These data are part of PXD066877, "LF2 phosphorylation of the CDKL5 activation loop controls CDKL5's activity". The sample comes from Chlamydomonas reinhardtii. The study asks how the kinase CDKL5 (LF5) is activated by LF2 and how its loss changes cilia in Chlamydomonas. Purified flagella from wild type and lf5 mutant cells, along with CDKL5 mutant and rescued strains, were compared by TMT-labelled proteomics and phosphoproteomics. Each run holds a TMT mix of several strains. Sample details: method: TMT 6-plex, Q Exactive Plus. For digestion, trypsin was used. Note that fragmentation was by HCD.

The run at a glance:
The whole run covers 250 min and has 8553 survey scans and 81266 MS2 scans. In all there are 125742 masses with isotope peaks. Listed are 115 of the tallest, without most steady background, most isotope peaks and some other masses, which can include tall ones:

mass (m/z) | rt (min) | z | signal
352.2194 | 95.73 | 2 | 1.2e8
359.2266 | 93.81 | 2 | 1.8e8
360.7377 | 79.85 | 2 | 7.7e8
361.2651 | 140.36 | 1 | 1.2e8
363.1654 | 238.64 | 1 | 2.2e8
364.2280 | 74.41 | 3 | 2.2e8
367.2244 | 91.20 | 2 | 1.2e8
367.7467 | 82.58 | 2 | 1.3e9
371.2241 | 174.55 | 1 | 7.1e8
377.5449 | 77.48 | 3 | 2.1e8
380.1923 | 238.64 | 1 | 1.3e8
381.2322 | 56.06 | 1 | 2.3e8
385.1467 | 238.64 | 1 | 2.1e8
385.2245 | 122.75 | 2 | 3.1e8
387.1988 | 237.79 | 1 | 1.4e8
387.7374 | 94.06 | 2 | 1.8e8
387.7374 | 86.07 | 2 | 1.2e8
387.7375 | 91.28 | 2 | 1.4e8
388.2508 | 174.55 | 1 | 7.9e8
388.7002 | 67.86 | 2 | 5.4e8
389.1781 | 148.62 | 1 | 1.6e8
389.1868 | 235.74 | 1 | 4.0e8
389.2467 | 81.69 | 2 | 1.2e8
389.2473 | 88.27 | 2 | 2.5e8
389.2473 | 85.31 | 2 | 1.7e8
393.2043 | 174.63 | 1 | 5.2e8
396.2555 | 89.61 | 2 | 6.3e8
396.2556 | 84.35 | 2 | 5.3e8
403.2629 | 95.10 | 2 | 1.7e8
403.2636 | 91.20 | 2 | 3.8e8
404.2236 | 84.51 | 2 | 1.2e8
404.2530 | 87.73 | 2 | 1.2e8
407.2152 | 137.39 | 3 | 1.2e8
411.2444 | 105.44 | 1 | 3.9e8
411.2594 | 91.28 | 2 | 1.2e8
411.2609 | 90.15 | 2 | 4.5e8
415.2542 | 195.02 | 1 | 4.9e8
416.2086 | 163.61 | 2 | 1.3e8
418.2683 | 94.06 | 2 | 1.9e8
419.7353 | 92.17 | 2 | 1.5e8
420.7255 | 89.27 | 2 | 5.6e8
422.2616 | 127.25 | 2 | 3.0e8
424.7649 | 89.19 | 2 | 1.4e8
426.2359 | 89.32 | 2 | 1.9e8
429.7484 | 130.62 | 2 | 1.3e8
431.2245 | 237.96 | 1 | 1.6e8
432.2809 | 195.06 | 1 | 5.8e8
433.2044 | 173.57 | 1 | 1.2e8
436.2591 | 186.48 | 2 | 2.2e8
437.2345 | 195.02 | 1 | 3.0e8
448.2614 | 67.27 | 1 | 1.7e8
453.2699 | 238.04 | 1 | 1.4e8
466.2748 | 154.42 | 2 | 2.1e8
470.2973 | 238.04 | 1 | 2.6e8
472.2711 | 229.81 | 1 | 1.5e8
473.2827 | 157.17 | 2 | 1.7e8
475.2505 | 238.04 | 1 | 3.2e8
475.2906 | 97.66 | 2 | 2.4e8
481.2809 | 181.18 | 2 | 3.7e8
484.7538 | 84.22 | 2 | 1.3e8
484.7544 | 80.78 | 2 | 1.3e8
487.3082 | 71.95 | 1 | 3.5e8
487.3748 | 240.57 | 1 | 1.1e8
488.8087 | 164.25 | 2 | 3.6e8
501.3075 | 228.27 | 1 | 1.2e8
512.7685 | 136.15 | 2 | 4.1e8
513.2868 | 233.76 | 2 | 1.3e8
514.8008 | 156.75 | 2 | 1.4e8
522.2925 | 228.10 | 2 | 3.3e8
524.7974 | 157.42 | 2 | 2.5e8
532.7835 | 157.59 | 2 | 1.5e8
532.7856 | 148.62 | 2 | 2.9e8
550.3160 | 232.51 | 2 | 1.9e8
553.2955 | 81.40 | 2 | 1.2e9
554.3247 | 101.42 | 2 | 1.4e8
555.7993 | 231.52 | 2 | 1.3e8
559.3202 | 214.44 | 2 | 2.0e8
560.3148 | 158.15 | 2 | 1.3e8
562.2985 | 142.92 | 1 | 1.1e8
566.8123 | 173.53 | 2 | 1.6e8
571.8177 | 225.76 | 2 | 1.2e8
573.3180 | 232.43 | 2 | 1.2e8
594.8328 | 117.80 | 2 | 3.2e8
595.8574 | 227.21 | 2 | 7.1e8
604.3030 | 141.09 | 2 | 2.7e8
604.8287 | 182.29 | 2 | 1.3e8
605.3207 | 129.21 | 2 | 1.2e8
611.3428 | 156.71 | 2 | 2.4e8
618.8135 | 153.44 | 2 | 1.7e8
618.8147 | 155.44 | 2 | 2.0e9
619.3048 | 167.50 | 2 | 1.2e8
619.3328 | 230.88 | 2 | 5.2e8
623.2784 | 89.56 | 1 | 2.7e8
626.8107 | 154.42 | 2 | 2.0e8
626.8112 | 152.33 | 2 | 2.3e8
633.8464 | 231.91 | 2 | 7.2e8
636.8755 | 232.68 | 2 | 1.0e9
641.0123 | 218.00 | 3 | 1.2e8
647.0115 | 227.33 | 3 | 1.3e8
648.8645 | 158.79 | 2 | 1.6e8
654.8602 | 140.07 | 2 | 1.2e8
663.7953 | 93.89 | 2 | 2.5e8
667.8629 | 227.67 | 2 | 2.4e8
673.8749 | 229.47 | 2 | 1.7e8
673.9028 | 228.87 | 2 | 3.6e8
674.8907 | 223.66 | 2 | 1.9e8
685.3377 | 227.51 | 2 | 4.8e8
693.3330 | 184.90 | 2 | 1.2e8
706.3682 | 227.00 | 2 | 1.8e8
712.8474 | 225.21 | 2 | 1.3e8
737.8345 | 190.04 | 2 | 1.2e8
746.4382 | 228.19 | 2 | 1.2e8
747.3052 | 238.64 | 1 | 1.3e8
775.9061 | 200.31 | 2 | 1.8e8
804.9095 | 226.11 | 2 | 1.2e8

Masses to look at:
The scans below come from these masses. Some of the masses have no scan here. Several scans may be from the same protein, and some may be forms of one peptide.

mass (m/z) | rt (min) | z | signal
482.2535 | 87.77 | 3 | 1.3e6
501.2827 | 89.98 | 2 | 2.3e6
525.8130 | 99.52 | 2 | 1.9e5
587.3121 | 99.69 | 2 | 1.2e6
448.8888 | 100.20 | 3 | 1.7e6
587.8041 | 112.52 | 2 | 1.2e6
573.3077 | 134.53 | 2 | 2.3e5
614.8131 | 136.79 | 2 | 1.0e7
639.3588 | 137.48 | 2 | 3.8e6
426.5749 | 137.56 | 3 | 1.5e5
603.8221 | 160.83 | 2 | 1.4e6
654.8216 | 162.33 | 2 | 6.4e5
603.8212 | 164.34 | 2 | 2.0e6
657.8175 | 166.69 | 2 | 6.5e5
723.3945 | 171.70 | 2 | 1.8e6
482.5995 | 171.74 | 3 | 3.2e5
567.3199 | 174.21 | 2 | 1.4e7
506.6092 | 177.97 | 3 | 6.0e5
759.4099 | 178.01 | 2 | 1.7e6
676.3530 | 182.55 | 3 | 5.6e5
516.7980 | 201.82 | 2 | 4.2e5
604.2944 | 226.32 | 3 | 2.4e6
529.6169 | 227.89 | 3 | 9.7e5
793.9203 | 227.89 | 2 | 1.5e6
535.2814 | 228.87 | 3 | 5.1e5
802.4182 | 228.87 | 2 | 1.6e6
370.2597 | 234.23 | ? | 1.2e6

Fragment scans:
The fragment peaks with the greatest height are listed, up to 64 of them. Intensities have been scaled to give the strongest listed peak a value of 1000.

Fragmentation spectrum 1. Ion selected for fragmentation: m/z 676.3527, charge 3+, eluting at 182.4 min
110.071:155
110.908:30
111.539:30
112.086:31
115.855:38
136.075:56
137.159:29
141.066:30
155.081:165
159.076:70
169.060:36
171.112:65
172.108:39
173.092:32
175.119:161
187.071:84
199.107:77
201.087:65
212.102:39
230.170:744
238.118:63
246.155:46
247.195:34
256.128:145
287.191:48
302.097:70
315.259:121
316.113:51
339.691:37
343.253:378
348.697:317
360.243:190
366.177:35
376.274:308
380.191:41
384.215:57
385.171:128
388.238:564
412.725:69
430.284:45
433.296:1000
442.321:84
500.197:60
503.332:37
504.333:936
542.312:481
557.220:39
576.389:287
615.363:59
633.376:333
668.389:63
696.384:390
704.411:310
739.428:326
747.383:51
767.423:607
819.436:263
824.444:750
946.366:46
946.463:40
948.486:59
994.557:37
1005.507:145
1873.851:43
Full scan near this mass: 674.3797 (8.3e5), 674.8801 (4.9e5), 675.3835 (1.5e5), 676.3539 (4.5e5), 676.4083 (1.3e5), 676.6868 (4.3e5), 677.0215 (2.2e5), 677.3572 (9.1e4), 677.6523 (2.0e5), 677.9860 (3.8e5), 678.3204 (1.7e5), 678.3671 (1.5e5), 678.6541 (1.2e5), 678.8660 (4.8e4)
Ion assignments: 376.274 = y1 +K[TMT6plex]; 433.296 = y2 +G; 504.333 = y3 +A; 633.376 = y4 +E; 704.411 = y5 +A; 819.436 = y6 +D; 948.486 = y7 +E; 1005.507 = y8 +G; 287.191 = b1 +[TMT6plex]-G; 388.238 = b2 +T; 542.312 = b4 +PG; 696.384 = b6 +PG; 767.423 = b7 +A; 824.444 = b8 +G; 615.363 = y4-H2O; 360.243 = a2; 668.389 = a6; 739.428 = a7; 141.066 = internal TG-H2O; 155.081 = internal PG; 159.076 = internal TG; 169.060 = internal GE-H2O; 171.112 = internal TP-CO; 173.092 = internal AE-CO; 187.071 = internal GE; 199.107 = internal TP; 201.087 = internal AE; 212.102 = internal GPG; 238.118 = internal TPG-H2O; 256.128 = internal TPG; 302.097 = internal GED; 316.113 = internal EDA; 380.191 = internal PGPGA; 385.171 = internal PTGE; 500.197 = internal PTGED; 230.170 = tag ion
Candidates, best first:
- [TMT6plex]-GTPGPGAGPTGEDAEAGK[TMT6plex] (confidence 99%)
Protein: Uncharacterized protein (CHLRE_01g022750v5, A0A2K3E663)

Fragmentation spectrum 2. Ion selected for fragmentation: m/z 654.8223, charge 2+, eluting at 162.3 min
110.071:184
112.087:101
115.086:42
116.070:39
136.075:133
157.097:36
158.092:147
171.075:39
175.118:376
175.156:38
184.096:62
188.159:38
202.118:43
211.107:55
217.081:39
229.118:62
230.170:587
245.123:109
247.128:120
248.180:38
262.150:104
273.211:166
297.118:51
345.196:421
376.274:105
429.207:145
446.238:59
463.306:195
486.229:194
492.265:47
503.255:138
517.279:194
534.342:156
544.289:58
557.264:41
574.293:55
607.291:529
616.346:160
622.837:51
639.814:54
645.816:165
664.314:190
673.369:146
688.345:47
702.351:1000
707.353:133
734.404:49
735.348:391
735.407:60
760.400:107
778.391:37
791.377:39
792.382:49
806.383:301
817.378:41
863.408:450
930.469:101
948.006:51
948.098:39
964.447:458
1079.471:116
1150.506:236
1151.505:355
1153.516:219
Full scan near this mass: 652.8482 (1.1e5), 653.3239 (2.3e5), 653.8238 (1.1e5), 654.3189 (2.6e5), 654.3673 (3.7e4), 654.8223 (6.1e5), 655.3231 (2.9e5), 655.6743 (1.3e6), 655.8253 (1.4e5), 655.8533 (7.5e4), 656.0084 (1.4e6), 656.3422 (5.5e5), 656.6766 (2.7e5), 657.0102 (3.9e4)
Ion assignments: 175.118 = y1 +R; 262.150 = y2 +S; 446.238 = y4 +PS; 503.255 = y5 +G; 574.293 = y6 +A; 702.351 = y8 +GA; 817.378 = y9 +D; 964.447 = y10 +F; 345.196 = b1 +[TMT6plex]-D; 492.265 = b2 +F; 607.291 = b3 +D; 664.314 = b4 +G; 735.348 = b5 +A; 806.383 = b6 +A; 863.408 = b7 +G; 158.092 = y1-NH3; 245.123 = y2-NH3; 429.207 = y4-NH3; 486.229 = y5-NH3; 557.264 = y6-NH3; 707.353 = a5; 778.391 = a6; 645.816 = p-H2O++; 112.087 = imm R-NH3; 230.170 = tag ion
Candidates, best first:
- [TMT6plex]-DFDGAAGPSSR (confidence 99%)
Protein: Presenilin (CHLRE_02g078858v5, A0A2K3E0E4)

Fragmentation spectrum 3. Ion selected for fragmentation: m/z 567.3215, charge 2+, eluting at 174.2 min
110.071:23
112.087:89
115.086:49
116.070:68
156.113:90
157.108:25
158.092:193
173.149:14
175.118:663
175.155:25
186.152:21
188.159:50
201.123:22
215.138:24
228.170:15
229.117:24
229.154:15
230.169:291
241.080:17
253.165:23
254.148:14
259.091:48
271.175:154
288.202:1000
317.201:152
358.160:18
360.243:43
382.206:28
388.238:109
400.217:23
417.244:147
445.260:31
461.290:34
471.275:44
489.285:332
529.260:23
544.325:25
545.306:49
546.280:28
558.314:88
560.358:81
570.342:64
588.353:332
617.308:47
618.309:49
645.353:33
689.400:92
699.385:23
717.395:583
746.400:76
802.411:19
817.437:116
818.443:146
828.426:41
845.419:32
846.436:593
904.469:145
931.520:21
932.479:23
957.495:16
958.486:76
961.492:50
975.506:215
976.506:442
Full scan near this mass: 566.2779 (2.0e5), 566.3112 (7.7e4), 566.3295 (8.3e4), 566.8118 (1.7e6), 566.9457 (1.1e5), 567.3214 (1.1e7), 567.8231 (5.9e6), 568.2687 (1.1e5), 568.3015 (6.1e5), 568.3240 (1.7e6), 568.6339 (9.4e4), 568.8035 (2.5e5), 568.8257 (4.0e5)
Ion assignments: 175.118 = y1 +R; 288.202 = y2 +L; 417.244 = y3 +E; 546.280 = y4 +E; 645.353 = y5 +V; 746.400 = y6 +T; 817.437 = y7 +A; 317.201 = b1 +[TMT6plex]-S; 388.238 = b2 +A; 489.285 = b3 +T; 588.353 = b4 +V; 717.395 = b5 +E; 846.436 = b6 +E; 157.108 = y1-H2O; 158.092 = y1-NH3; 271.175 = y2-NH3; 400.217 = y3-NH3; 529.260 = y4-NH3; 471.275 = b3-H2O; 570.342 = b4-H2O; 699.385 = b5-H2O; 828.426 = b6-H2O; 360.243 = a2; 461.290 = a3; 560.358 = a4; 689.400 = a5; 818.443 = a6; 558.314 = p-H2O++; 201.123 = internal TV; 229.117 = internal VE; 241.080 = internal EE-H2O; 259.091 = internal EE; 358.160 = internal VEE; 112.087 = imm R-NH3; 230.169 = tag ion
Candidates, best first:
- [TMT6plex]-SATVEELR (confidence 99%)
Protein: Uncharacterized protein (CHLRE_01g022750v5, A0A2K3E663)

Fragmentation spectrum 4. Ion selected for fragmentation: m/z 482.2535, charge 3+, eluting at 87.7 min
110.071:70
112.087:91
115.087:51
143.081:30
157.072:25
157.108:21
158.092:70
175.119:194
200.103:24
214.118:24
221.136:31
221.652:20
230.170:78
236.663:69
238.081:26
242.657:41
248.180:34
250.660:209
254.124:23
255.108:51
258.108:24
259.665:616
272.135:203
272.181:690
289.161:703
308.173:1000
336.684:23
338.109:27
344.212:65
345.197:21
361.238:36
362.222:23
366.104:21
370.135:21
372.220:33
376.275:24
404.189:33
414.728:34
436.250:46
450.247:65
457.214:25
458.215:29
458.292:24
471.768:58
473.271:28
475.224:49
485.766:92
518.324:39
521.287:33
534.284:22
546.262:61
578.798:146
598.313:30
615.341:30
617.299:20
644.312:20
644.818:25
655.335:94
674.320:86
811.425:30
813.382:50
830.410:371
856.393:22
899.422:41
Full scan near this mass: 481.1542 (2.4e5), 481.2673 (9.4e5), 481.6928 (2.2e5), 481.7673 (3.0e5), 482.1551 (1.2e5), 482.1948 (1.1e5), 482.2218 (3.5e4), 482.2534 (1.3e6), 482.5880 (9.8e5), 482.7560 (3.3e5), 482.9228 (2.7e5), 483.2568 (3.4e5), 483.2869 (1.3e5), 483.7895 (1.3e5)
Ion assignments: 175.119 = y1 +R; 289.161 = y2 +N; 404.189 = y3 +D; 475.224 = y4 +A; 546.262 = y5 +A; 617.299 = y6 +A; 674.320 = y7 +G; 830.410 = y9 +GV; 344.212 = b1 +[TMT6plex]-N; 250.660 = b2++ +R; 615.341 = b3 +N[Deamidated]; 308.173 = b3++; 336.684 = b4++ +G; 414.728 = b6++ +VG; 450.247 = b7++ +A; 485.766 = b8++ +A; 521.287 = b9++ +A; 578.798 = b10++ +D; 157.108 = y1-H2O; 158.092 = y1-NH3; 272.135 = y2-NH3; 457.214 = y4-H2O; 813.382 = y9-NH3; 598.313 = b3-NH3; 655.335 = b4-NH3; 811.425 = b6-NH3; 115.087 = internal AA-CO; 143.081 = internal AA; 200.103 = internal GAA; 214.118 = internal GVG; 258.108 = internal AAD; 112.087 = imm R-NH3; 230.170 = tag ion
Candidates, best first:
- [TMT6plex]-NRN[Deamidated]GVGAAADNR (confidence 99%)
Protein: Uncharacterized protein (CHLRE_01g022750v5, A0A2K3E663)

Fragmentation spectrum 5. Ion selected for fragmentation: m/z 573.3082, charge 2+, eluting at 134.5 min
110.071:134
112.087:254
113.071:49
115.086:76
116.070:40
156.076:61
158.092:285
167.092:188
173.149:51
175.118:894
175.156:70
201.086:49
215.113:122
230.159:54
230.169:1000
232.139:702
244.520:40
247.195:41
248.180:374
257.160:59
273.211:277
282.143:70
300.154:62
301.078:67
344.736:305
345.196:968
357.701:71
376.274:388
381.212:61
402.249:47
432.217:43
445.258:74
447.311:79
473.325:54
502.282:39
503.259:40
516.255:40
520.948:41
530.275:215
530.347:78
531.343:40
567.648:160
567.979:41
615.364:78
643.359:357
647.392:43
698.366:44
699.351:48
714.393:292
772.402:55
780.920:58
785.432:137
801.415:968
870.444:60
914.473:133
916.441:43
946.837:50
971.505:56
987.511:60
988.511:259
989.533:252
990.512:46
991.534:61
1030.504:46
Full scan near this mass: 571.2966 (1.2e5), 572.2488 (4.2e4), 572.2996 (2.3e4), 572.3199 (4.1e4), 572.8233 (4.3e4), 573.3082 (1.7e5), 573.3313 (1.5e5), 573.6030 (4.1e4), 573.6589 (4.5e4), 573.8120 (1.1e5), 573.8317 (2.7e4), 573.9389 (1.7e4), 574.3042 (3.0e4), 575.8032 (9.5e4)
Ion assignments: 175.118 = y1 +R; 232.139 = y2 +G; 432.217 = y4 +AE; 503.259 = y5 +A; 801.415 = y8 +GQL; 345.196 = b1 +[TMT6plex]-D; 530.275 = b3 +GQ; 643.359 = b4 +L; 714.393 = b5 +A; 785.432 = b6 +A; 914.473 = b7 +E; 971.505 = b8 +G; 158.092 = y1-NH3; 215.113 = y2-NH3; 502.282 = a3; 615.364 = a4; 201.086 = internal AE; 112.087 = imm R-NH3; 230.169 = tag ion
Candidates, best first:
- [TMT6plex]-DGQLAAEGR (confidence 99%)
Protein: Uncharacterized protein (CHLRE_14g622901v5, A0A2K3CY45)

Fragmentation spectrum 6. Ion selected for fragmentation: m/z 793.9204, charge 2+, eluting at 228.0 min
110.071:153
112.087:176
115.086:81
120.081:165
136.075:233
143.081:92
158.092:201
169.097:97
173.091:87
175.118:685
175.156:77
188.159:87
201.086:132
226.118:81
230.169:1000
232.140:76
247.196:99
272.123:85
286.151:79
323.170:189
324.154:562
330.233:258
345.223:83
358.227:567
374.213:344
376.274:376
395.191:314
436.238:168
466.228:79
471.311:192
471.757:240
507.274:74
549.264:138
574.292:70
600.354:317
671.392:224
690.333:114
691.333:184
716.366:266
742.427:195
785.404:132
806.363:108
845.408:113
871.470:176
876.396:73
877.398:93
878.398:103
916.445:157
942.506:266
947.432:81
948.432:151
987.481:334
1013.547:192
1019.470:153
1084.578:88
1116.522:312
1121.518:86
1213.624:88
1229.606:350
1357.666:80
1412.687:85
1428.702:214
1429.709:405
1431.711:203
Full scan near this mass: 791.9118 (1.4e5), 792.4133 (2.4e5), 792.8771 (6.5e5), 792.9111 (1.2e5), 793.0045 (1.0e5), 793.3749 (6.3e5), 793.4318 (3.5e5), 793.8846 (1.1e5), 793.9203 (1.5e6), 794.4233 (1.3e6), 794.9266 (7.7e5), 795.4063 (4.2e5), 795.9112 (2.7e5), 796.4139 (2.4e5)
Ion assignments: 175.118 = y1 +R; 232.140 = y2 +G; 374.213 = y4 +AA; 574.292 = y6 +AE; 323.170 = y7++ +A; 716.366 = y8 +A; 845.408 = y9 +E; 916.445 = y10 +A; 987.481 = y11 +A; 1116.522 = y12 +E; 1229.606 = y13 +L; 358.227 = b1 +[TMT6plex]-Q; 471.311 = b2 +L; 600.354 = b3 +E; 671.392 = b4 +A; 742.427 = b5 +A; 871.470 = b6 +E; 942.506 = b7 +A; 1013.547 = b8 +A; 1084.578 = b9 +A; 1213.624 = b10 +E; 158.092 = y1-NH3; 286.151 = y3-NH3; 330.233 = a1; 785.404 = p-NH3++; 115.086 = internal AA-CO; 143.081 = internal AA; 173.091 = internal EA-CO; 201.086 = internal EA; 272.123 = internal EAA; 112.087 = imm R-NH3; 230.169 = tag ion
Candidates, best first:
- [TMT6plex]-QLEAAEAAAEAAGR (confidence 99%)
Protein: Uncharacterized protein (CHLRE_14g622901v5, A0A2K3CY45)

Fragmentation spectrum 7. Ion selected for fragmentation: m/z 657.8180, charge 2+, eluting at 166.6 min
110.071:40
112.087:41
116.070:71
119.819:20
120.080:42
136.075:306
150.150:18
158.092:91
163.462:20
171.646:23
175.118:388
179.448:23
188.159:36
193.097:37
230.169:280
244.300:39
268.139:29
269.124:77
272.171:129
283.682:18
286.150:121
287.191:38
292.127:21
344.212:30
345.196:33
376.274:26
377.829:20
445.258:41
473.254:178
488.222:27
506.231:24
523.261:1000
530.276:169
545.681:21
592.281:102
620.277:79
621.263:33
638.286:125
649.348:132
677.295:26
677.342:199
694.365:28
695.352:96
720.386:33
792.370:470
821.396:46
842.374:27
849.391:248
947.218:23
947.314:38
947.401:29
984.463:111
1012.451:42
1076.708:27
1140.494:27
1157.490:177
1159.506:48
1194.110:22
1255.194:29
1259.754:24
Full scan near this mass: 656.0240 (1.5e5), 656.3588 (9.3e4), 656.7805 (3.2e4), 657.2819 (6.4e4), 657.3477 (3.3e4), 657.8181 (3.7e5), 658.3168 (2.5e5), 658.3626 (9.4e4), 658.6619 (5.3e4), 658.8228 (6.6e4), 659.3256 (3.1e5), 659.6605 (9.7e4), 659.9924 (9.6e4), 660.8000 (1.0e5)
Ion assignments: 175.118 = y1 +R; 523.261 = y4 +GYQ; 638.286 = y5 +D; 842.374 = y7 +GF; 287.191 = b1 +[TMT6plex]-G; 344.212 = b2 +G; 473.254 = b3 +E; 530.276 = b4 +G; 677.342 = b5 +F; 792.370 = b6 +D; 849.391 = b7 +G; 1012.451 = b8 +Y; 158.092 = y1-NH3; 286.150 = y2-NH3; 506.231 = y4-NH3; 620.277 = y5-H2O; 621.263 = y5-NH3; 445.258 = a3; 649.348 = a5; 821.396 = a7; 984.463 = a8; 292.127 = internal YQ; 112.087 = imm R-NH3; 120.080 = imm F; 136.075 = imm Y; 230.169 = tag ion
Candidates, best first:
- [TMT6plex]-GGEGFDGYQR (confidence 99%)
Protein: Uncharacterized protein (CHLRE_01g022750v5, A0A2K3E663)

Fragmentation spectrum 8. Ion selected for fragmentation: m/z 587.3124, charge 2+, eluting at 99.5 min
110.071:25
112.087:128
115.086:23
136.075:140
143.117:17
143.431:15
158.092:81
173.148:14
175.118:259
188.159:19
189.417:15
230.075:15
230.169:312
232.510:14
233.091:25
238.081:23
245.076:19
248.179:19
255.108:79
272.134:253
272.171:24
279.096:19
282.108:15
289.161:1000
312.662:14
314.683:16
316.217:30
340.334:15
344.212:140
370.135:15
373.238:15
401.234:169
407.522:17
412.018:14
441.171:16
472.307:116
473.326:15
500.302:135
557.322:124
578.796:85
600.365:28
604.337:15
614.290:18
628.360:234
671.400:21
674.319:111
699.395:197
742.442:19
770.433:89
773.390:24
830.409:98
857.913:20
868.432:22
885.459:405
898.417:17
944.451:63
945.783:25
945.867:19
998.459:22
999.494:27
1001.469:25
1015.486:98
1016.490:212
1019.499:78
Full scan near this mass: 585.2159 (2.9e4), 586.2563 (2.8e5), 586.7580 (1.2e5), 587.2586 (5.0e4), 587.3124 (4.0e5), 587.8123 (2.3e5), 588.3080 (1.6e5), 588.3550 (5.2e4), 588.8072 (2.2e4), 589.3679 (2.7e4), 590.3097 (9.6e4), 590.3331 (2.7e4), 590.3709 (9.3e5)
Relative to scan 4, this peptide measures about 271.13 Da lighter. The peaks in common include that scan's b1, y1, y2, y7 and y9.
Ion assignments: 175.118 = y1 +R; 289.161 = y2 +N; 674.319 = y7; 773.390 = y8 +V; 830.409 = y9 +G; 344.212 = b1 +[TMT6plex]-N; 401.234 = b2 +G; 500.302 = b3 +V; 557.322 = b4 +G; 628.360 = b5 +A; 699.395 = b6 +A; 770.433 = b7 +A; 885.459 = b8 +D; 999.494 = b9 +N; 158.092 = y1-NH3; 272.134 = y2-NH3; 868.432 = b8-NH3; 316.217 = a1; 373.238 = a2; 472.307 = a3; 600.365 = a5; 671.400 = a6; 742.442 = a7; 578.796 = p-NH3++; 230.075 = internal DN; 112.087 = imm R-NH3; 230.169 = tag ion
Candidates, best first:
- [TMT6plex]-NGVGAAADNR (confidence 99%)
Protein: Uncharacterized protein (CHLRE_01g022750v5, A0A2K3E663)

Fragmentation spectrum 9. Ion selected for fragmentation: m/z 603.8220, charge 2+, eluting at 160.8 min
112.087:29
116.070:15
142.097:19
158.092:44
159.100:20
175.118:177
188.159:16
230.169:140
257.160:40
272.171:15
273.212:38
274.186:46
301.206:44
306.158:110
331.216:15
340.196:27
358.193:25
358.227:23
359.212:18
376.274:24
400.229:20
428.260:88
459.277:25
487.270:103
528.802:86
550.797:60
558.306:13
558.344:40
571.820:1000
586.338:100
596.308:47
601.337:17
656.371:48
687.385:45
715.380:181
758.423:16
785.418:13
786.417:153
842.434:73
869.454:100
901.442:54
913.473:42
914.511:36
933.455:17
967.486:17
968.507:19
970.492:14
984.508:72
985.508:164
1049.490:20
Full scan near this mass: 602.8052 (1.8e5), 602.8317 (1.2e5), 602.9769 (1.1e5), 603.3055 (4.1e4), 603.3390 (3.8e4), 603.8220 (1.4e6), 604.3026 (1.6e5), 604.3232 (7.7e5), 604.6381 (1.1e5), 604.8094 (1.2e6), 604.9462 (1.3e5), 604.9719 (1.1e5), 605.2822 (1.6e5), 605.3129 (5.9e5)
Ion assignments: 175.118 = y1 +R; 274.186 = y2 +V; 301.206 = b1 +[TMT6plex]-A; 358.227 = b2 +G; 487.270 = b3 +E; 586.338 = b4 +V; 715.380 = b5 +E; 786.417 = b6 +A; 933.455 = b7 +M[Oxidation]; 158.092 = y1-NH3; 257.160 = y2-NH3; 428.260 = y4-CH4SO; 656.371 = y6-CH4SO; 785.418 = y7-CH4SO; 842.434 = y8-CH4SO; 869.454 = b7-CH4SO; 273.212 = a1; 459.277 = a3; 558.344 = a4; 687.385 = a5; 758.423 = a6; 571.820 = p-CH4SO++; 112.087 = imm R-NH3; 230.169 = tag ion
Candidates, best first:
- [TMT6plex]-AGEVEAM[Oxidation]VR (confidence 99%)
Protein: Uncharacterized protein (CHLRE_01g022750v5, A0A2K3E663)

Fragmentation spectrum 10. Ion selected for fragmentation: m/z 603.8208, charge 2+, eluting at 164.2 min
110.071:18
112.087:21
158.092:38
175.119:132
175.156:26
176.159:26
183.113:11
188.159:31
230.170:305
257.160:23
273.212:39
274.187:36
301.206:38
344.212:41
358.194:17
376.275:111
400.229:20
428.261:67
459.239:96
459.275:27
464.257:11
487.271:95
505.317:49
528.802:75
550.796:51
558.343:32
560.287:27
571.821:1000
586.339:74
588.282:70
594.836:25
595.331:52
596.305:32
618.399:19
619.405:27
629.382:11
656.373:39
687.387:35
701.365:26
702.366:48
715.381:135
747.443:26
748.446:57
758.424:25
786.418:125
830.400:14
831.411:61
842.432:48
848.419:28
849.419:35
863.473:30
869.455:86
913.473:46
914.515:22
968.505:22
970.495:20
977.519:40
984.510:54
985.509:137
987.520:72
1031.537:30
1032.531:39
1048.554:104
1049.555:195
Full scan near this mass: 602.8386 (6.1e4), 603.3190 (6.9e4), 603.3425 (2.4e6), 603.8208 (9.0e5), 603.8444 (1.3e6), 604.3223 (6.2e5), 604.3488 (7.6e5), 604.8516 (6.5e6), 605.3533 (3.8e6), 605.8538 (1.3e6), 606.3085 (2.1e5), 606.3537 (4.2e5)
The same precursor as scan 9, but 3 min later. Shared peaks include that scan's b1, b3, b4, b5, b6, y1 and y2.
Ion assignments: 175.119 = y1 +R; 274.187 = y2 +V; 849.419 = y7; 301.206 = b1 +[TMT6plex]-A; 487.271 = b3 +GE; 586.339 = b4 +V; 715.381 = b5 +E; 786.418 = b6 +A; 158.092 = y1-NH3; 257.160 = y2-NH3; 428.261 = y4-CH4SO; 656.373 = y6-CH4SO; 842.432 = y8-CH4SO; 869.455 = b7-CH4SO; 273.212 = a1; 459.275 = a3; 558.343 = a4; 687.387 = a5; 758.424 = a6; 571.821 = p-CH4SO++; 112.087 = imm R-NH3; 230.170 = tag ion
Candidates, best first:
- [TMT6plex]-AGEVEAM[Oxidation]VR (confidence 99%)
Protein: Uncharacterized protein (CHLRE_01g022750v5, A0A2K3E663)

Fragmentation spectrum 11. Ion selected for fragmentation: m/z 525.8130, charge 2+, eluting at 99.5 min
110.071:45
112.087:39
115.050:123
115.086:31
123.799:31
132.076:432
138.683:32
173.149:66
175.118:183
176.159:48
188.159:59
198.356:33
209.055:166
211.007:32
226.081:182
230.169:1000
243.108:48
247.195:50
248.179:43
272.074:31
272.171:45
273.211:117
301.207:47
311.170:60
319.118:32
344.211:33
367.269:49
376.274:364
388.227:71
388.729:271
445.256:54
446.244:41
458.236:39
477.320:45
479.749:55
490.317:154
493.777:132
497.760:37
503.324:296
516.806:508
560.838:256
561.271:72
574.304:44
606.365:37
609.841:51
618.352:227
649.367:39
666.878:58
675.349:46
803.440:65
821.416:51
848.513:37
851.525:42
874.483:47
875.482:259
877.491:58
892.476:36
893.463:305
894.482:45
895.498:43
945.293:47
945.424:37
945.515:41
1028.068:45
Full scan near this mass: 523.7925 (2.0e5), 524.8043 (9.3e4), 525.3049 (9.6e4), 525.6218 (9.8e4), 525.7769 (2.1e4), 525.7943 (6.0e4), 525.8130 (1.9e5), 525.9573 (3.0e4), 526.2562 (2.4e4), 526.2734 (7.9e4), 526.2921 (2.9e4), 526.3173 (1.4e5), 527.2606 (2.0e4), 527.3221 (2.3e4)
Ion assignments: none made
Candidates, best first: unknown

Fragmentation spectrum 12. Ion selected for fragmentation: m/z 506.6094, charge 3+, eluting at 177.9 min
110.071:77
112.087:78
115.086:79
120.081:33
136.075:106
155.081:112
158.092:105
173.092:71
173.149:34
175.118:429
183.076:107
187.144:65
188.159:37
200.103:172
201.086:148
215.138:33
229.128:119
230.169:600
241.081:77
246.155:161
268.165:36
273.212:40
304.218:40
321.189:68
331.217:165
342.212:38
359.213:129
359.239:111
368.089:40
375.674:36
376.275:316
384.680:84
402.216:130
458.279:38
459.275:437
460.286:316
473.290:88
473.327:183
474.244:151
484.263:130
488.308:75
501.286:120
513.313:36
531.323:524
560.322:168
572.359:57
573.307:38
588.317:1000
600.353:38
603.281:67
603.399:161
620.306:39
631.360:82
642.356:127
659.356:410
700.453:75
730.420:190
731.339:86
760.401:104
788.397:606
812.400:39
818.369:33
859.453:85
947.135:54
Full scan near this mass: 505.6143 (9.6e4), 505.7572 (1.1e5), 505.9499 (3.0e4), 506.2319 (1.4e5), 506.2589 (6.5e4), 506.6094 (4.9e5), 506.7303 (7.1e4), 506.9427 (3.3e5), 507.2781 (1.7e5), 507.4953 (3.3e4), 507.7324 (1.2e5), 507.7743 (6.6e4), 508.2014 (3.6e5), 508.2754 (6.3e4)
Ion assignments: 175.118 = y1 +R; 246.155 = y2 +A; 359.239 = y3 +L; 460.286 = y4 +T; 531.323 = y5 +A; 730.420 = y7 +AQ; 331.217 = b1 +[TMT6plex]-T; 459.275 = b2 +Q; 588.317 = b3 +E; 659.356 = b4 +A; 788.397 = b5 +E; 158.092 = y1-NH3; 229.128 = y2-NH3; 342.212 = y3-NH3; 513.313 = y5-H2O; 642.356 = y6-NH3; 321.189 = y6-H2O++; 560.322 = a3; 631.360 = a4; 760.401 = a5; 155.081 = internal AT-H2O; 173.092 = internal AT; 183.076 = internal EA-H2O; 187.144 = internal TL-CO; 200.103 = internal AQ; 201.086 = internal EA; 215.138 = internal TL; 112.087 = imm R-NH3; 230.169 = tag ion
Candidates, best first:
- [TMT6plex]-TQEAEAQATLAR (confidence 99%)
Protein: Uncharacterized protein (CHLRE_14g622901v5, A0A2K3CY45)

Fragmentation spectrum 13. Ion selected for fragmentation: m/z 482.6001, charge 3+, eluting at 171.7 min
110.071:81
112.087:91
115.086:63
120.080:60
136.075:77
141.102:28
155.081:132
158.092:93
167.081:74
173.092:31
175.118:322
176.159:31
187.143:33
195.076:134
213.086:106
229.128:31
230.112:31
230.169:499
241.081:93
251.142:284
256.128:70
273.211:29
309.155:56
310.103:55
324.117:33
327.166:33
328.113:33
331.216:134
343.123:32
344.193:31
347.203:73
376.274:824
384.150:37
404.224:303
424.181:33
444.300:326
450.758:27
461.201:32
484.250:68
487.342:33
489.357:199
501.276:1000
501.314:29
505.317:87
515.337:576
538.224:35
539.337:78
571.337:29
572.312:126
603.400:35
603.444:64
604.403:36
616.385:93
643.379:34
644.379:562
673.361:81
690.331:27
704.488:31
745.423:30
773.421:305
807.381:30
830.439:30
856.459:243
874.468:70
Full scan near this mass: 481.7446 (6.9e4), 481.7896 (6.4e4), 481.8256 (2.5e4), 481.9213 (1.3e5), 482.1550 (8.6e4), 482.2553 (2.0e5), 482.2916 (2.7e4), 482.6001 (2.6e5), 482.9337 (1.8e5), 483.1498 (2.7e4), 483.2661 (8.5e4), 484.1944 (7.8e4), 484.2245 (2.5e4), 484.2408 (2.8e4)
Ion assignments: 175.118 = y1 +R; 347.203 = y3 +TA; 404.224 = y4 +G; 501.276 = y5 +P; 251.142 = y5++; 572.312 = y6 +A; 673.361 = y7 +T; 331.216 = b1 +[TMT6plex]-T; 444.300 = b2 +L; 515.337 = b3 +A; 644.379 = b4 +E; 773.421 = b5 +E; 874.468 = b6 +T; 158.092 = y1-NH3; 229.128 = y2-NH3; 484.250 = y5-NH3; 856.459 = b6-H2O; 487.342 = a3; 616.385 = a4; 745.423 = a5; 155.081 = internal PG; 173.092 = internal TA; 230.112 = internal GTA; 256.128 = internal PGT; 327.166 = internal TAPG; 112.087 = imm R-NH3; 230.169 = tag ion
Candidates, best first:
- [TMT6plex]-TLAEETAPGTAR (confidence 99%)
Protein: NEDD8-activating enzyme E1 regulatory subunit (CHLRE_01g002350v5, A0A2K3E4R9)

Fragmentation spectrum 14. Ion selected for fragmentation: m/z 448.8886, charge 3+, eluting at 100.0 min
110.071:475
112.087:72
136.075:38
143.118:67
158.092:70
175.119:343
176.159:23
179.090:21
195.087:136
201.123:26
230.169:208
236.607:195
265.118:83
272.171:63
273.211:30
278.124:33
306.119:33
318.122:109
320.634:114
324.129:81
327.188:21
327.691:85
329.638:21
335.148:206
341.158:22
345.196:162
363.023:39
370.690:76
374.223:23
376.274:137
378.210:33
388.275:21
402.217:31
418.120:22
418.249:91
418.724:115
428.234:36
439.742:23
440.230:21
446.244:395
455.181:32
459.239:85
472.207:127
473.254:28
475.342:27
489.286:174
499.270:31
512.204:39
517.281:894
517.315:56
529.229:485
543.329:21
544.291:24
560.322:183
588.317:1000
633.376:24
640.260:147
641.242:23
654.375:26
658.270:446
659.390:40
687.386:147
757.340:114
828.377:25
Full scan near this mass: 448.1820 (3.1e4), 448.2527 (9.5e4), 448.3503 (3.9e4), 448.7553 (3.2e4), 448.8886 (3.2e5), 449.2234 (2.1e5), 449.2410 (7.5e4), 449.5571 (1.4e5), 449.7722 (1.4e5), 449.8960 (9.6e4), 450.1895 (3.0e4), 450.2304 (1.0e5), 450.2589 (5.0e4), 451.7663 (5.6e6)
Ion assignments: 175.119 = y1 +R; 335.148 = y2 +C[Carbamidomethyl]; 472.207 = y3 +H; 236.607 = y3++; 529.229 = y4 +G; 265.118 = y4++; 658.270 = y5 +E; 329.638 = y5++; 757.340 = y6 +V; 828.377 = y7 +A; 345.196 = b1 +[TMT6plex]-D; 446.244 = b2 +T; 517.281 = b3 +A; 588.317 = b4 +A; 687.386 = b5 +V; 158.092 = y1-NH3; 318.122 = y2-NH3; 455.181 = y3-NH3; 512.204 = y4-NH3; 640.260 = y5-H2O; 641.242 = y5-NH3; 320.634 = y5-H2O++; 428.234 = b2-H2O; 499.270 = b3-H2O; 418.249 = a2; 489.286 = a3; 560.322 = a4; 659.390 = a5; 195.087 = internal GH; 306.119 = internal EGH-H2O; 324.129 = internal EGH; 110.071 = imm H; 112.087 = imm R-NH3; 230.169 = tag ion
Candidates, best first:
- [TMT6plex]-DTAAVEGHC[Carbamidomethyl]R (confidence 99%)
Protein: NEDD8-activating enzyme E1 regulatory subunit (CHLRE_01g002350v5, A0A2K3E4R9)

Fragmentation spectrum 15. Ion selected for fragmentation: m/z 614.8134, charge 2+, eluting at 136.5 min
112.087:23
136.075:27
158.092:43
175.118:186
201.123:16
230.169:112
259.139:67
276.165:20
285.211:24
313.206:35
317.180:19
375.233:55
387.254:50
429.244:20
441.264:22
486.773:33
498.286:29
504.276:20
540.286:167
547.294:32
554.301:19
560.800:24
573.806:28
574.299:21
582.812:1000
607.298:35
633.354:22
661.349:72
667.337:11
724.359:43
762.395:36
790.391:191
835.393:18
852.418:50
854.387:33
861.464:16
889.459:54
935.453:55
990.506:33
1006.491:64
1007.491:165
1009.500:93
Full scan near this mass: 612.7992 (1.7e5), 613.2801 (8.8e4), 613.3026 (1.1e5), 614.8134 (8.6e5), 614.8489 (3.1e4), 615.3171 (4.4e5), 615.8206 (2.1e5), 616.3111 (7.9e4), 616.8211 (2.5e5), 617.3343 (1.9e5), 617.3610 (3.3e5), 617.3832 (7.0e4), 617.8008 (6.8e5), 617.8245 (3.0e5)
Ion assignments: 175.118 = y1 +R; 276.165 = y2 +T; 375.233 = y3 +V; 504.276 = y4 +E; 667.337 = y5 +Y; 724.359 = y6 +G; 852.418 = y7 +Q; 854.387 = b5; 158.092 = y1-NH3; 259.139 = y2-NH3; 835.393 = y7-NH3; 441.264 = b2-CH4SO; 498.286 = b3-CH4SO; 661.349 = b4-CH4SO; 790.391 = b5-CH4SO; 889.459 = b6-CH4SO; 935.453 = b6-H2O; 990.506 = b7-CH4SO; 582.812 = p-CH4SO++; 112.087 = imm R-NH3; 136.075 = imm Y; 230.169 = tag ion
Candidates, best first:
- [TMT6plex]-M[Oxidation]QGYEVTR (confidence 99%)
Protein: Uncharacterized protein (CHLRE_03g200700v5, A0A2K3DZF0)

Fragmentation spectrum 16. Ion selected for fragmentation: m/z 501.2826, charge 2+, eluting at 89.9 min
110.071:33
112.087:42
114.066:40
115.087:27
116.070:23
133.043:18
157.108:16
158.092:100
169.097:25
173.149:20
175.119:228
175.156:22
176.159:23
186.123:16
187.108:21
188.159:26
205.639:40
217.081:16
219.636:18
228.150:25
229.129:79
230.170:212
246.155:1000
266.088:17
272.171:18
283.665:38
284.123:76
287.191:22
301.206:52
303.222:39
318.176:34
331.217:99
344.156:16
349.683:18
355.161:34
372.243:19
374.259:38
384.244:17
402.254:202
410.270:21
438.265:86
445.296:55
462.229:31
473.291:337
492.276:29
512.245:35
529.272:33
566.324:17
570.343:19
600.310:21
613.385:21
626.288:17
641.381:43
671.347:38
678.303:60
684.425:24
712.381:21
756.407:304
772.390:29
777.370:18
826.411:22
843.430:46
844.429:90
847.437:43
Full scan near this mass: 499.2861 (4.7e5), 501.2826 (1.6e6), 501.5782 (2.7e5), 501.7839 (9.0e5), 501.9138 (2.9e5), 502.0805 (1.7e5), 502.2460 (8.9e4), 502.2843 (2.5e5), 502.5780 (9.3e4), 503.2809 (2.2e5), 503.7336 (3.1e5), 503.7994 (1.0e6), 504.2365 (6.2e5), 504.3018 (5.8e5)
Ion assignments: 175.119 = y1 +R; 246.155 = y2 +A; 529.272 = y5 +PAD; 600.310 = y6 +A; 671.347 = y7 +A; 331.217 = b1 +[TMT6plex]-T; 402.254 = b2 +A; 473.291 = b3 +A; 570.343 = b4 +P; 641.381 = b5 +A; 756.407 = b6 +D; 157.108 = y1-H2O; 158.092 = y1-NH3; 229.129 = y2-NH3; 344.156 = y3-NH3; 512.245 = y5-NH3; 384.244 = b2-H2O; 303.222 = a1; 374.259 = a2; 445.296 = a3; 613.385 = a5; 492.276 = p-H2O++; 169.097 = internal AP; 284.123 = internal PAD; 355.161 = internal APAD; 112.087 = imm R-NH3; 230.170 = tag ion
Candidates, best first:
- [TMT6plex]-TAAPADAR (confidence 99%)
Protein: Uncharacterized protein (CHLRE_03g181600v5, A0A2K3DXS7)

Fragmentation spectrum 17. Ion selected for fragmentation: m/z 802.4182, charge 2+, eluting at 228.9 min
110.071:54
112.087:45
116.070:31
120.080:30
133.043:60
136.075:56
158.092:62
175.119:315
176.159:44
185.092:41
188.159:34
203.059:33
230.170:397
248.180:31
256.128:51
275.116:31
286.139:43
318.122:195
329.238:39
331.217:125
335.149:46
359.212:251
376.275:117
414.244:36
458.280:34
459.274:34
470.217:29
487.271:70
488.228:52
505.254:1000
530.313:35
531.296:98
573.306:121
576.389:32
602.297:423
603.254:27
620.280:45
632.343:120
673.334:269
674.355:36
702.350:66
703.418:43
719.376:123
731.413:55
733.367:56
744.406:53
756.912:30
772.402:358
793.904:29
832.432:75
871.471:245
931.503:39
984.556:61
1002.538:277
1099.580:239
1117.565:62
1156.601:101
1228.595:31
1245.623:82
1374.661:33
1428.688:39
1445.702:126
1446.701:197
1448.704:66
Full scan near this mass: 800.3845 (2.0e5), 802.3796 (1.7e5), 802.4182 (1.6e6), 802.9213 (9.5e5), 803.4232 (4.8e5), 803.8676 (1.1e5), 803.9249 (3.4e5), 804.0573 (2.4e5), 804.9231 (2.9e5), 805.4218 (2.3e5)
Ion assignments: 175.119 = y1 +R; 335.149 = y2 +C[Carbamidomethyl]; 505.254 = y4 +GI; 620.280 = y5 +D; 733.367 = y6 +L; 832.432 = y7 +V; 931.503 = y8 +V; 1002.538 = y9 +A; 1117.565 = y10 +D; 1245.623 = y11 +Q; 359.212 = b1 +[TMT6plex]-E; 487.271 = b2 +Q; 602.297 = b3 +D; 673.334 = b4 +A; 772.402 = b5 +V; 871.471 = b6 +V; 984.556 = b7 +L; 1099.580 = b8 +D; 1156.601 = b9 +G; 158.092 = y1-NH3; 318.122 = y2-NH3; 488.228 = y4-NH3; 603.254 = y5-NH3; 1228.595 = y11-NH3; 331.217 = a1; 459.274 = a2; 744.406 = a5; 793.904 = p-NH3++; 286.139 = internal DAV; 112.087 = imm R-NH3; 133.043 = imm C(cam); 230.170 = tag ion
Candidates, best first:
- [TMT6plex]-EQDAVVLDGIC[Carbamidomethyl]R (confidence 99%)
Protein: NEDD8-activating enzyme E1 regulatory subunit (CHLRE_01g002350v5, A0A2K3E4R9)

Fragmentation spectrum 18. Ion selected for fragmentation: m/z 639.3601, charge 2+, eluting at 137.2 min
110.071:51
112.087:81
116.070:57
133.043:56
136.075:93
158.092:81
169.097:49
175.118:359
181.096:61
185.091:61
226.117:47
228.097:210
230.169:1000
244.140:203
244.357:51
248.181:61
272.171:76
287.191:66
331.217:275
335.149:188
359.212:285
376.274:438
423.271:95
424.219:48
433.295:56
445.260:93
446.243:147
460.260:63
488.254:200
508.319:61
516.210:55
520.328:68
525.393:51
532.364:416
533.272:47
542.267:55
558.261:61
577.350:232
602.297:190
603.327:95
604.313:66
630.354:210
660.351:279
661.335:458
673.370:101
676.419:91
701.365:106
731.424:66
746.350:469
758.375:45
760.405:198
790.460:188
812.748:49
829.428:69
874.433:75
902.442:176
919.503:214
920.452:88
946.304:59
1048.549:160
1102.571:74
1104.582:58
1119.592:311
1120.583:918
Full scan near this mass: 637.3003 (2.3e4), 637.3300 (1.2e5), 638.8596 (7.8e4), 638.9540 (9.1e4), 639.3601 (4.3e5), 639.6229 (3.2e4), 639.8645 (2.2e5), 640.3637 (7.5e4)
Ion assignments: 376.274 = y1 +K[TMT6plex]; 433.295 = y2 +G; 520.328 = y3 +S; 577.350 = y4 +G; 676.419 = y5 +V; 790.460 = y7 +GG; 919.503 = y8 +E; 359.212 = b1 +[TMT6plex]-E; 488.254 = b2 +E; 602.297 = b4 +GG; 701.365 = b5 +V; 902.442 = b8 +GSG; 331.217 = a1; 673.370 = a5; 630.354 = p-H2O++; 230.169 = tag ion
Candidates, best first:
- [TMT6plex]-EEGGVGSGK[TMT6plex] (confidence 99%)
Protein: Uncharacterized protein (CHLRE_01g022750v5, A0A2K3E663)

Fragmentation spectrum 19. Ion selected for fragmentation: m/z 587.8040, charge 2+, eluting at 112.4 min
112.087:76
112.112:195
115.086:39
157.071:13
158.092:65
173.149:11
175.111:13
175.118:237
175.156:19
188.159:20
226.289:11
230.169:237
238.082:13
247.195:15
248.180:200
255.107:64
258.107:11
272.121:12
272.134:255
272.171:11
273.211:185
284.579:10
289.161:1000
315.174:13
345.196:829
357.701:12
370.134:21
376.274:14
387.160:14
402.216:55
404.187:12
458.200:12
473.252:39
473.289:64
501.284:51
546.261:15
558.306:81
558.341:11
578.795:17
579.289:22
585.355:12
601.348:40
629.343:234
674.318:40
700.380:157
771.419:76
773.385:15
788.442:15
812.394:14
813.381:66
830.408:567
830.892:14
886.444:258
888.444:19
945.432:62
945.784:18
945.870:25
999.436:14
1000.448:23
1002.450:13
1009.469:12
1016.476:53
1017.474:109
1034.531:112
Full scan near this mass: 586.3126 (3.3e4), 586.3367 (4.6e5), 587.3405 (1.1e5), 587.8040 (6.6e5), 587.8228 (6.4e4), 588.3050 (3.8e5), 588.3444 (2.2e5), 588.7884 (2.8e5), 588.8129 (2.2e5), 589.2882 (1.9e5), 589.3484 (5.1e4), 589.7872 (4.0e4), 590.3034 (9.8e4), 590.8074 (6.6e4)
Against scan 8, this peptide measures about 0.98 Da heavier. The peaks in common include that scan's y1, y2, y7, y8 and y9. Shifted by that mass: that scan's b1 to 345.196, b2 to 402.216, b3 to 501.284, b4 to 558.306, b5 to 629.343.
Ion assignments: 175.118 = y1 +R; 289.161 = y2 +N; 404.187 = y3 +D; 546.261 = y5 +AA; 674.318 = y7 +GA; 773.385 = y8 +V; 830.408 = y9 +G; 345.196 = b1 +[TMT6plex]-N[Deamidated]; 402.216 = b2 +G; 501.284 = b3 +V; 558.306 = b4 +G; 629.343 = b5 +A; 700.380 = b6 +A; 771.419 = b7 +A; 886.444 = b8 +D; 158.092 = y1-NH3; 272.134 = y2-NH3; 387.160 = y3-NH3; 458.200 = y4-NH3; 812.394 = y9-H2O; 813.381 = y9-NH3; 473.289 = a3; 601.348 = a5; 578.795 = p-H2O++; 579.289 = p-NH3++; 258.107 = internal AAD; 112.087 = imm R-NH3; 230.169 = tag ion
Candidates, best first:
- [TMT6plex]-N[Deamidated]GVGAAADNR (confidence 99%)
Protein: Uncharacterized protein (CHLRE_01g022750v5, A0A2K3E663)

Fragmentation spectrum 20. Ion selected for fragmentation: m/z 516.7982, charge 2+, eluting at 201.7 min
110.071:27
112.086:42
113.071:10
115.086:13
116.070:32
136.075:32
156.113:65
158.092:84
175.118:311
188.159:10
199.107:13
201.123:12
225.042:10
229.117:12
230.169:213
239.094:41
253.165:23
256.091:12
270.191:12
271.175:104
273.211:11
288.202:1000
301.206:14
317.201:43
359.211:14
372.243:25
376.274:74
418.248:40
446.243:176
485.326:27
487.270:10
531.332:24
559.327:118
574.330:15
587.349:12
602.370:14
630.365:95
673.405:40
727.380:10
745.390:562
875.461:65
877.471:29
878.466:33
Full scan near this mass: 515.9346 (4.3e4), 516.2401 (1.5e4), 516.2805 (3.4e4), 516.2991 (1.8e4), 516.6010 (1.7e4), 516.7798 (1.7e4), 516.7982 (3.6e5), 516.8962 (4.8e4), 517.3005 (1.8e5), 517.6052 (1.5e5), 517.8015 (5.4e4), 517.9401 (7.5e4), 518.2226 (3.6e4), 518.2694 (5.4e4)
Ion assignments: 175.118 = y1 +R; 288.202 = y2 +L; 587.349 = y5 +LAD; 317.201 = b1 +[TMT6plex]-S; 446.243 = b2 +E; 559.327 = b3 +L; 630.365 = b4 +A; 745.390 = b5 +D; 158.092 = y1-NH3; 270.191 = y2-H2O; 271.175 = y2-NH3; 727.380 = b5-H2O; 418.248 = a2; 531.332 = a3; 602.370 = a4; 201.123 = internal DL-CO; 229.117 = internal DL; 112.086 = imm R-NH3; 230.169 = tag ion
Candidates, best first:
- [TMT6plex]-SELADLR (confidence 80%)
Protein: Uncharacterized protein (CHLRE_14g622901v5, A0A2K3CY45), if the peptide is right

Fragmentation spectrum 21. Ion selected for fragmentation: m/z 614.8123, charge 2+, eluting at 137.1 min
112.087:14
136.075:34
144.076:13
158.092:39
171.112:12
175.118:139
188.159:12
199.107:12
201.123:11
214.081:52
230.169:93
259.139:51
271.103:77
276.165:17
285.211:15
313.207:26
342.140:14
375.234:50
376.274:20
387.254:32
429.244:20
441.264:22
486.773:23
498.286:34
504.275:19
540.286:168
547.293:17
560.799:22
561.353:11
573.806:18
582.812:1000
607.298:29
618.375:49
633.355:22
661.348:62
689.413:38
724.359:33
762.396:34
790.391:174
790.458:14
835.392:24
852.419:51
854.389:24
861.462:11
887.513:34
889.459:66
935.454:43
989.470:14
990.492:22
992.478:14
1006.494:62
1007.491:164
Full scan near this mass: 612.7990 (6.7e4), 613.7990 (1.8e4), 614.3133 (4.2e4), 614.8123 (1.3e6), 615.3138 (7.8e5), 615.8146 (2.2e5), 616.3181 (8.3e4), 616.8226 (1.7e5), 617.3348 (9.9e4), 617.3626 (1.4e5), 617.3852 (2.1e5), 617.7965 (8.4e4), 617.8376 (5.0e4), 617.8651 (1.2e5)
Same precursor as scan 15. Recurring here: that scan's b5, y1, y2, y3, y4, y6 and y7.
Ion assignments: 175.118 = y1 +R; 276.165 = y2 +T; 375.234 = y3 +V; 504.275 = y4 +E; 724.359 = y6 +GY; 852.419 = y7 +Q; 854.389 = b5; 158.092 = y1-NH3; 259.139 = y2-NH3; 835.392 = y7-NH3; 441.264 = b2-CH4SO; 498.286 = b3-CH4SO; 661.348 = b4-CH4SO; 790.391 = b5-CH4SO; 889.459 = b6-CH4SO; 935.454 = b6-H2O; 582.812 = p-CH4SO++; 112.087 = imm R-NH3; 136.075 = imm Y; 230.169 = tag ion
Candidates, best first:
- [TMT6plex]-M[Oxidation]QGYEVTR (confidence 99%)
Protein: Uncharacterized protein (CHLRE_03g200700v5, A0A2K3DZF0)

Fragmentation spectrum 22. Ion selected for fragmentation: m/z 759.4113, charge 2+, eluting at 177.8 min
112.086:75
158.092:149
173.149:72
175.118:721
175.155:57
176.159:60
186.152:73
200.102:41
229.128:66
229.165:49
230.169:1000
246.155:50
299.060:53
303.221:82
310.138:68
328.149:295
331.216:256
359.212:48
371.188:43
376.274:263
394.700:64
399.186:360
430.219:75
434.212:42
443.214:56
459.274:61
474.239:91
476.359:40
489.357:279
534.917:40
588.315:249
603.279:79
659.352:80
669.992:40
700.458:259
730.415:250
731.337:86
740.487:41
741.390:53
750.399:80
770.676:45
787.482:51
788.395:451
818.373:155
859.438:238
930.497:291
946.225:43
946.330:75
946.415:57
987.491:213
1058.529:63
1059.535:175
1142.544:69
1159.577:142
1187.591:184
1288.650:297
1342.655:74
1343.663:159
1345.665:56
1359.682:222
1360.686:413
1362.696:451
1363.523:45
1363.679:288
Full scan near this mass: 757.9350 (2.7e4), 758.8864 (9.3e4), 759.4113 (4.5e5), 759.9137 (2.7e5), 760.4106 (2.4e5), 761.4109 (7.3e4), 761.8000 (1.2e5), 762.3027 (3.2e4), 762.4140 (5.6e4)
The same neutral mass as scan 12, at another charge and at about the same time. The peaks in common include that scan's b1, b2, b3, b4, b5, y1, y2 and y7.
Ion assignments: 175.118 = y1 +R; 246.155 = y2 +A; 730.415 = y7; 930.497 = y9 +AE; 1059.535 = y10 +E; 1187.591 = y11 +Q; 331.216 = b1 +[TMT6plex]-T; 459.274 = b2 +Q; 588.315 = b3 +E; 659.352 = b4 +A; 788.395 = b5 +E; 859.438 = b6 +A; 987.491 = b7 +Q; 1058.529 = b8 +A; 1159.577 = b9 +T; 158.092 = y1-NH3; 229.128 = y2-NH3; 1142.544 = b9-NH3; 303.221 = a1; 750.399 = p-H2O++; 112.086 = imm R-NH3; 230.169 = tag ion
Candidates, best first:
- [TMT6plex]-TQEAEAQATLAR (confidence 99%)
Protein: Uncharacterized protein (CHLRE_14g622901v5, A0A2K3CY45)

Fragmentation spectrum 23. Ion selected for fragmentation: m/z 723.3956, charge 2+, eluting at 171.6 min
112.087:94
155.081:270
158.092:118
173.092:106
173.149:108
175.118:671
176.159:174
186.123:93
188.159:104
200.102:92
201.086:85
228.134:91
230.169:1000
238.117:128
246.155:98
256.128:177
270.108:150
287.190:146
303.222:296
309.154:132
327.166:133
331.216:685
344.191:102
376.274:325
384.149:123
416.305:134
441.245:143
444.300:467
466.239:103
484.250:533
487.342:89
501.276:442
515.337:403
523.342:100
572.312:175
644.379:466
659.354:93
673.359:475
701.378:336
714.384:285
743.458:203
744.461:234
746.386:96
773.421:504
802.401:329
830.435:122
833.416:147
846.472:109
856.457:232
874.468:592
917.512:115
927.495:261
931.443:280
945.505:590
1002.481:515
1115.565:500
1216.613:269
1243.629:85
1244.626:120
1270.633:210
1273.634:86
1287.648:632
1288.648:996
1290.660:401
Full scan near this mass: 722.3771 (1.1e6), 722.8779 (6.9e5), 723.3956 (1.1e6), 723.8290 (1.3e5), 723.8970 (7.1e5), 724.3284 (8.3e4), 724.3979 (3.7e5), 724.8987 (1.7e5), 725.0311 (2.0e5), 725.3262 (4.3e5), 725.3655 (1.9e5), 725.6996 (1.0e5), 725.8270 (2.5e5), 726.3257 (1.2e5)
The same neutral mass as scan 13, at another charge and at about the same time. Recurring here: scan 13's b3, b4, b5, b6, y1, y5, y6 and y7.
Ion assignments: 175.118 = y1 +R; 246.155 = y2 +A; 501.276 = y5 +PGT; 572.312 = y6 +A; 673.359 = y7 +T; 802.401 = y8 +E; 931.443 = y9 +E; 1002.481 = y10 +A; 1115.565 = y11 +L; 331.216 = b1 +[TMT6plex]-T; 444.300 = b2 +L; 515.337 = b3 +A; 644.379 = b4 +E; 773.421 = b5 +E; 874.468 = b6 +T; 945.505 = b7 +A; 158.092 = y1-NH3; 484.250 = y5-NH3; 856.457 = b6-H2O; 927.495 = b7-H2O; 303.222 = a1; 416.305 = a2; 487.342 = a3; 846.472 = a6; 917.512 = a7; 714.384 = p-H2O++; 155.081 = internal PG; 173.092 = internal TA; 201.086 = internal AE; 238.117 = internal PGT-H2O; 256.128 = internal PGT; 327.166 = internal TAPG; 112.087 = imm R-NH3; 230.169 = tag ion
Candidates, best first:
- [TMT6plex]-TLAEETAPGTAR (confidence 99%)
Protein: NEDD8-activating enzyme E1 regulatory subunit (CHLRE_01g002350v5, A0A2K3E4R9)

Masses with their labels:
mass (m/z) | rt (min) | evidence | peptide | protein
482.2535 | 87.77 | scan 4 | [TMT6plex]-NRN[Deamidated]GVGAAADNR | Uncharacterized protein (A0A2K3E663)
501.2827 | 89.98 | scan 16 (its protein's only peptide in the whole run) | [TMT6plex]-TAAPADAR | Uncharacterized protein (A0A2K3DXS7) (rests on one peptide)
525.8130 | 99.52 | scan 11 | unassigned | -
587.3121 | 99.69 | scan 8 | [TMT6plex]-NGVGAAADNR | Uncharacterized protein (A0A2K3E663)
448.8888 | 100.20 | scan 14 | [TMT6plex]-DTAAVEGHC[Carbamidomethyl]R | NEDD8-activating enzyme E1 regulatory subunit (A0A2K3E4R9)
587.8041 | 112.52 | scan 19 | [TMT6plex]-N[Deamidated]GVGAAADNR | Uncharacterized protein (A0A2K3E663)
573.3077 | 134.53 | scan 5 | [TMT6plex]-DGQLAAEGR | Uncharacterized protein (A0A2K3CY45)
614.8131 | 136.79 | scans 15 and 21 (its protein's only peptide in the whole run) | [TMT6plex]-M[Oxidation]QGYEVTR | Uncharacterized protein (A0A2K3DZF0) (rests on one peptide)
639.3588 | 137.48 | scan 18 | [TMT6plex]-EEGGVGSGK[TMT6plex] | Uncharacterized protein (A0A2K3E663)
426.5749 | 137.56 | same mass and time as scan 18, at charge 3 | [TMT6plex]-EEGGVGSGK[TMT6plex] | Uncharacterized protein (A0A2K3E663)
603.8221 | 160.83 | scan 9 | [TMT6plex]-AGEVEAM[Oxidation]VR | Uncharacterized protein (A0A2K3E663)
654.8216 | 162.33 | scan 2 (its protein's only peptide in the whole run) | [TMT6plex]-DFDGAAGPSSR | Presenilin (A0A2K3E0E4) (rests on one peptide)
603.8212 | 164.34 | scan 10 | [TMT6plex]-AGEVEAM[Oxidation]VR | Uncharacterized protein (A0A2K3E663)
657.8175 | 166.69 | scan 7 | [TMT6plex]-GGEGFDGYQR | Uncharacterized protein (A0A2K3E663)
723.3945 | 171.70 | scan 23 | [TMT6plex]-TLAEETAPGTAR | NEDD8-activating enzyme E1 regulatory subunit (A0A2K3E4R9)
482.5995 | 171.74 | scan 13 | [TMT6plex]-TLAEETAPGTAR | NEDD8-activating enzyme E1 regulatory subunit (A0A2K3E4R9)
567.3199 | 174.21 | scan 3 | [TMT6plex]-SATVEELR | Uncharacterized protein (A0A2K3E663)
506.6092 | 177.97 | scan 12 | [TMT6plex]-TQEAEAQATLAR | Uncharacterized protein (A0A2K3CY45)
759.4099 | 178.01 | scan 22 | [TMT6plex]-TQEAEAQATLAR | Uncharacterized protein (A0A2K3CY45)
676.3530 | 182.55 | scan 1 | [TMT6plex]-GTPGPGAGPTGEDAEAGK[TMT6plex] | Uncharacterized protein (A0A2K3E663)
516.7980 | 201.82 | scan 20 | [TMT6plex]-SELADLR (uncertain) | Uncharacterized protein (A0A2K3CY45), if the peptide is right
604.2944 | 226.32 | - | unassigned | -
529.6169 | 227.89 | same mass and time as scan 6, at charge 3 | [TMT6plex]-QLEAAEAAAEAAGR | Uncharacterized protein (A0A2K3CY45)
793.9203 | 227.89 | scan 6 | [TMT6plex]-QLEAAEAAAEAAGR | Uncharacterized protein (A0A2K3CY45)
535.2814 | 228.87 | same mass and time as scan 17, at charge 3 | [TMT6plex]-EQDAVVLDGIC[Carbamidomethyl]R | NEDD8-activating enzyme E1 regulatory subunit (A0A2K3E4R9)
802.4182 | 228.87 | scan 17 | [TMT6plex]-EQDAVVLDGIC[Carbamidomethyl]R | NEDD8-activating enzyme E1 regulatory subunit (A0A2K3E4R9)
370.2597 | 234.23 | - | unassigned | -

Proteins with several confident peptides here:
- Scans 1, 3, 4, 7, 8, 9, 10, 18 and 19: 7 peptides of Uncharacterized protein (CHLRE_01g022750v5, A0A2K3E663). These scans cover residues 380-388, 480-489, 1039-1046, 1840-1851, 2179-2187 and 2494-2511 of its 2577 residues.
- Scans 5, 6, 12 and 22: 3 peptides of Uncharacterized protein (CHLRE_14g622901v5, A0A2K3CY45). These scans cover residues 655-668, 677-688 and 755-763 of its 845 residues. Scan 20 may belong here too.
- Scans 13, 14, 17 and 23: 3 peptides of NEDD8-activating enzyme E1 regulatory subunit (CHLRE_01g002350v5, A0A2K3E4R9). These scans cover residues 132-143, 371-380 and 415-426 of its 596 residues.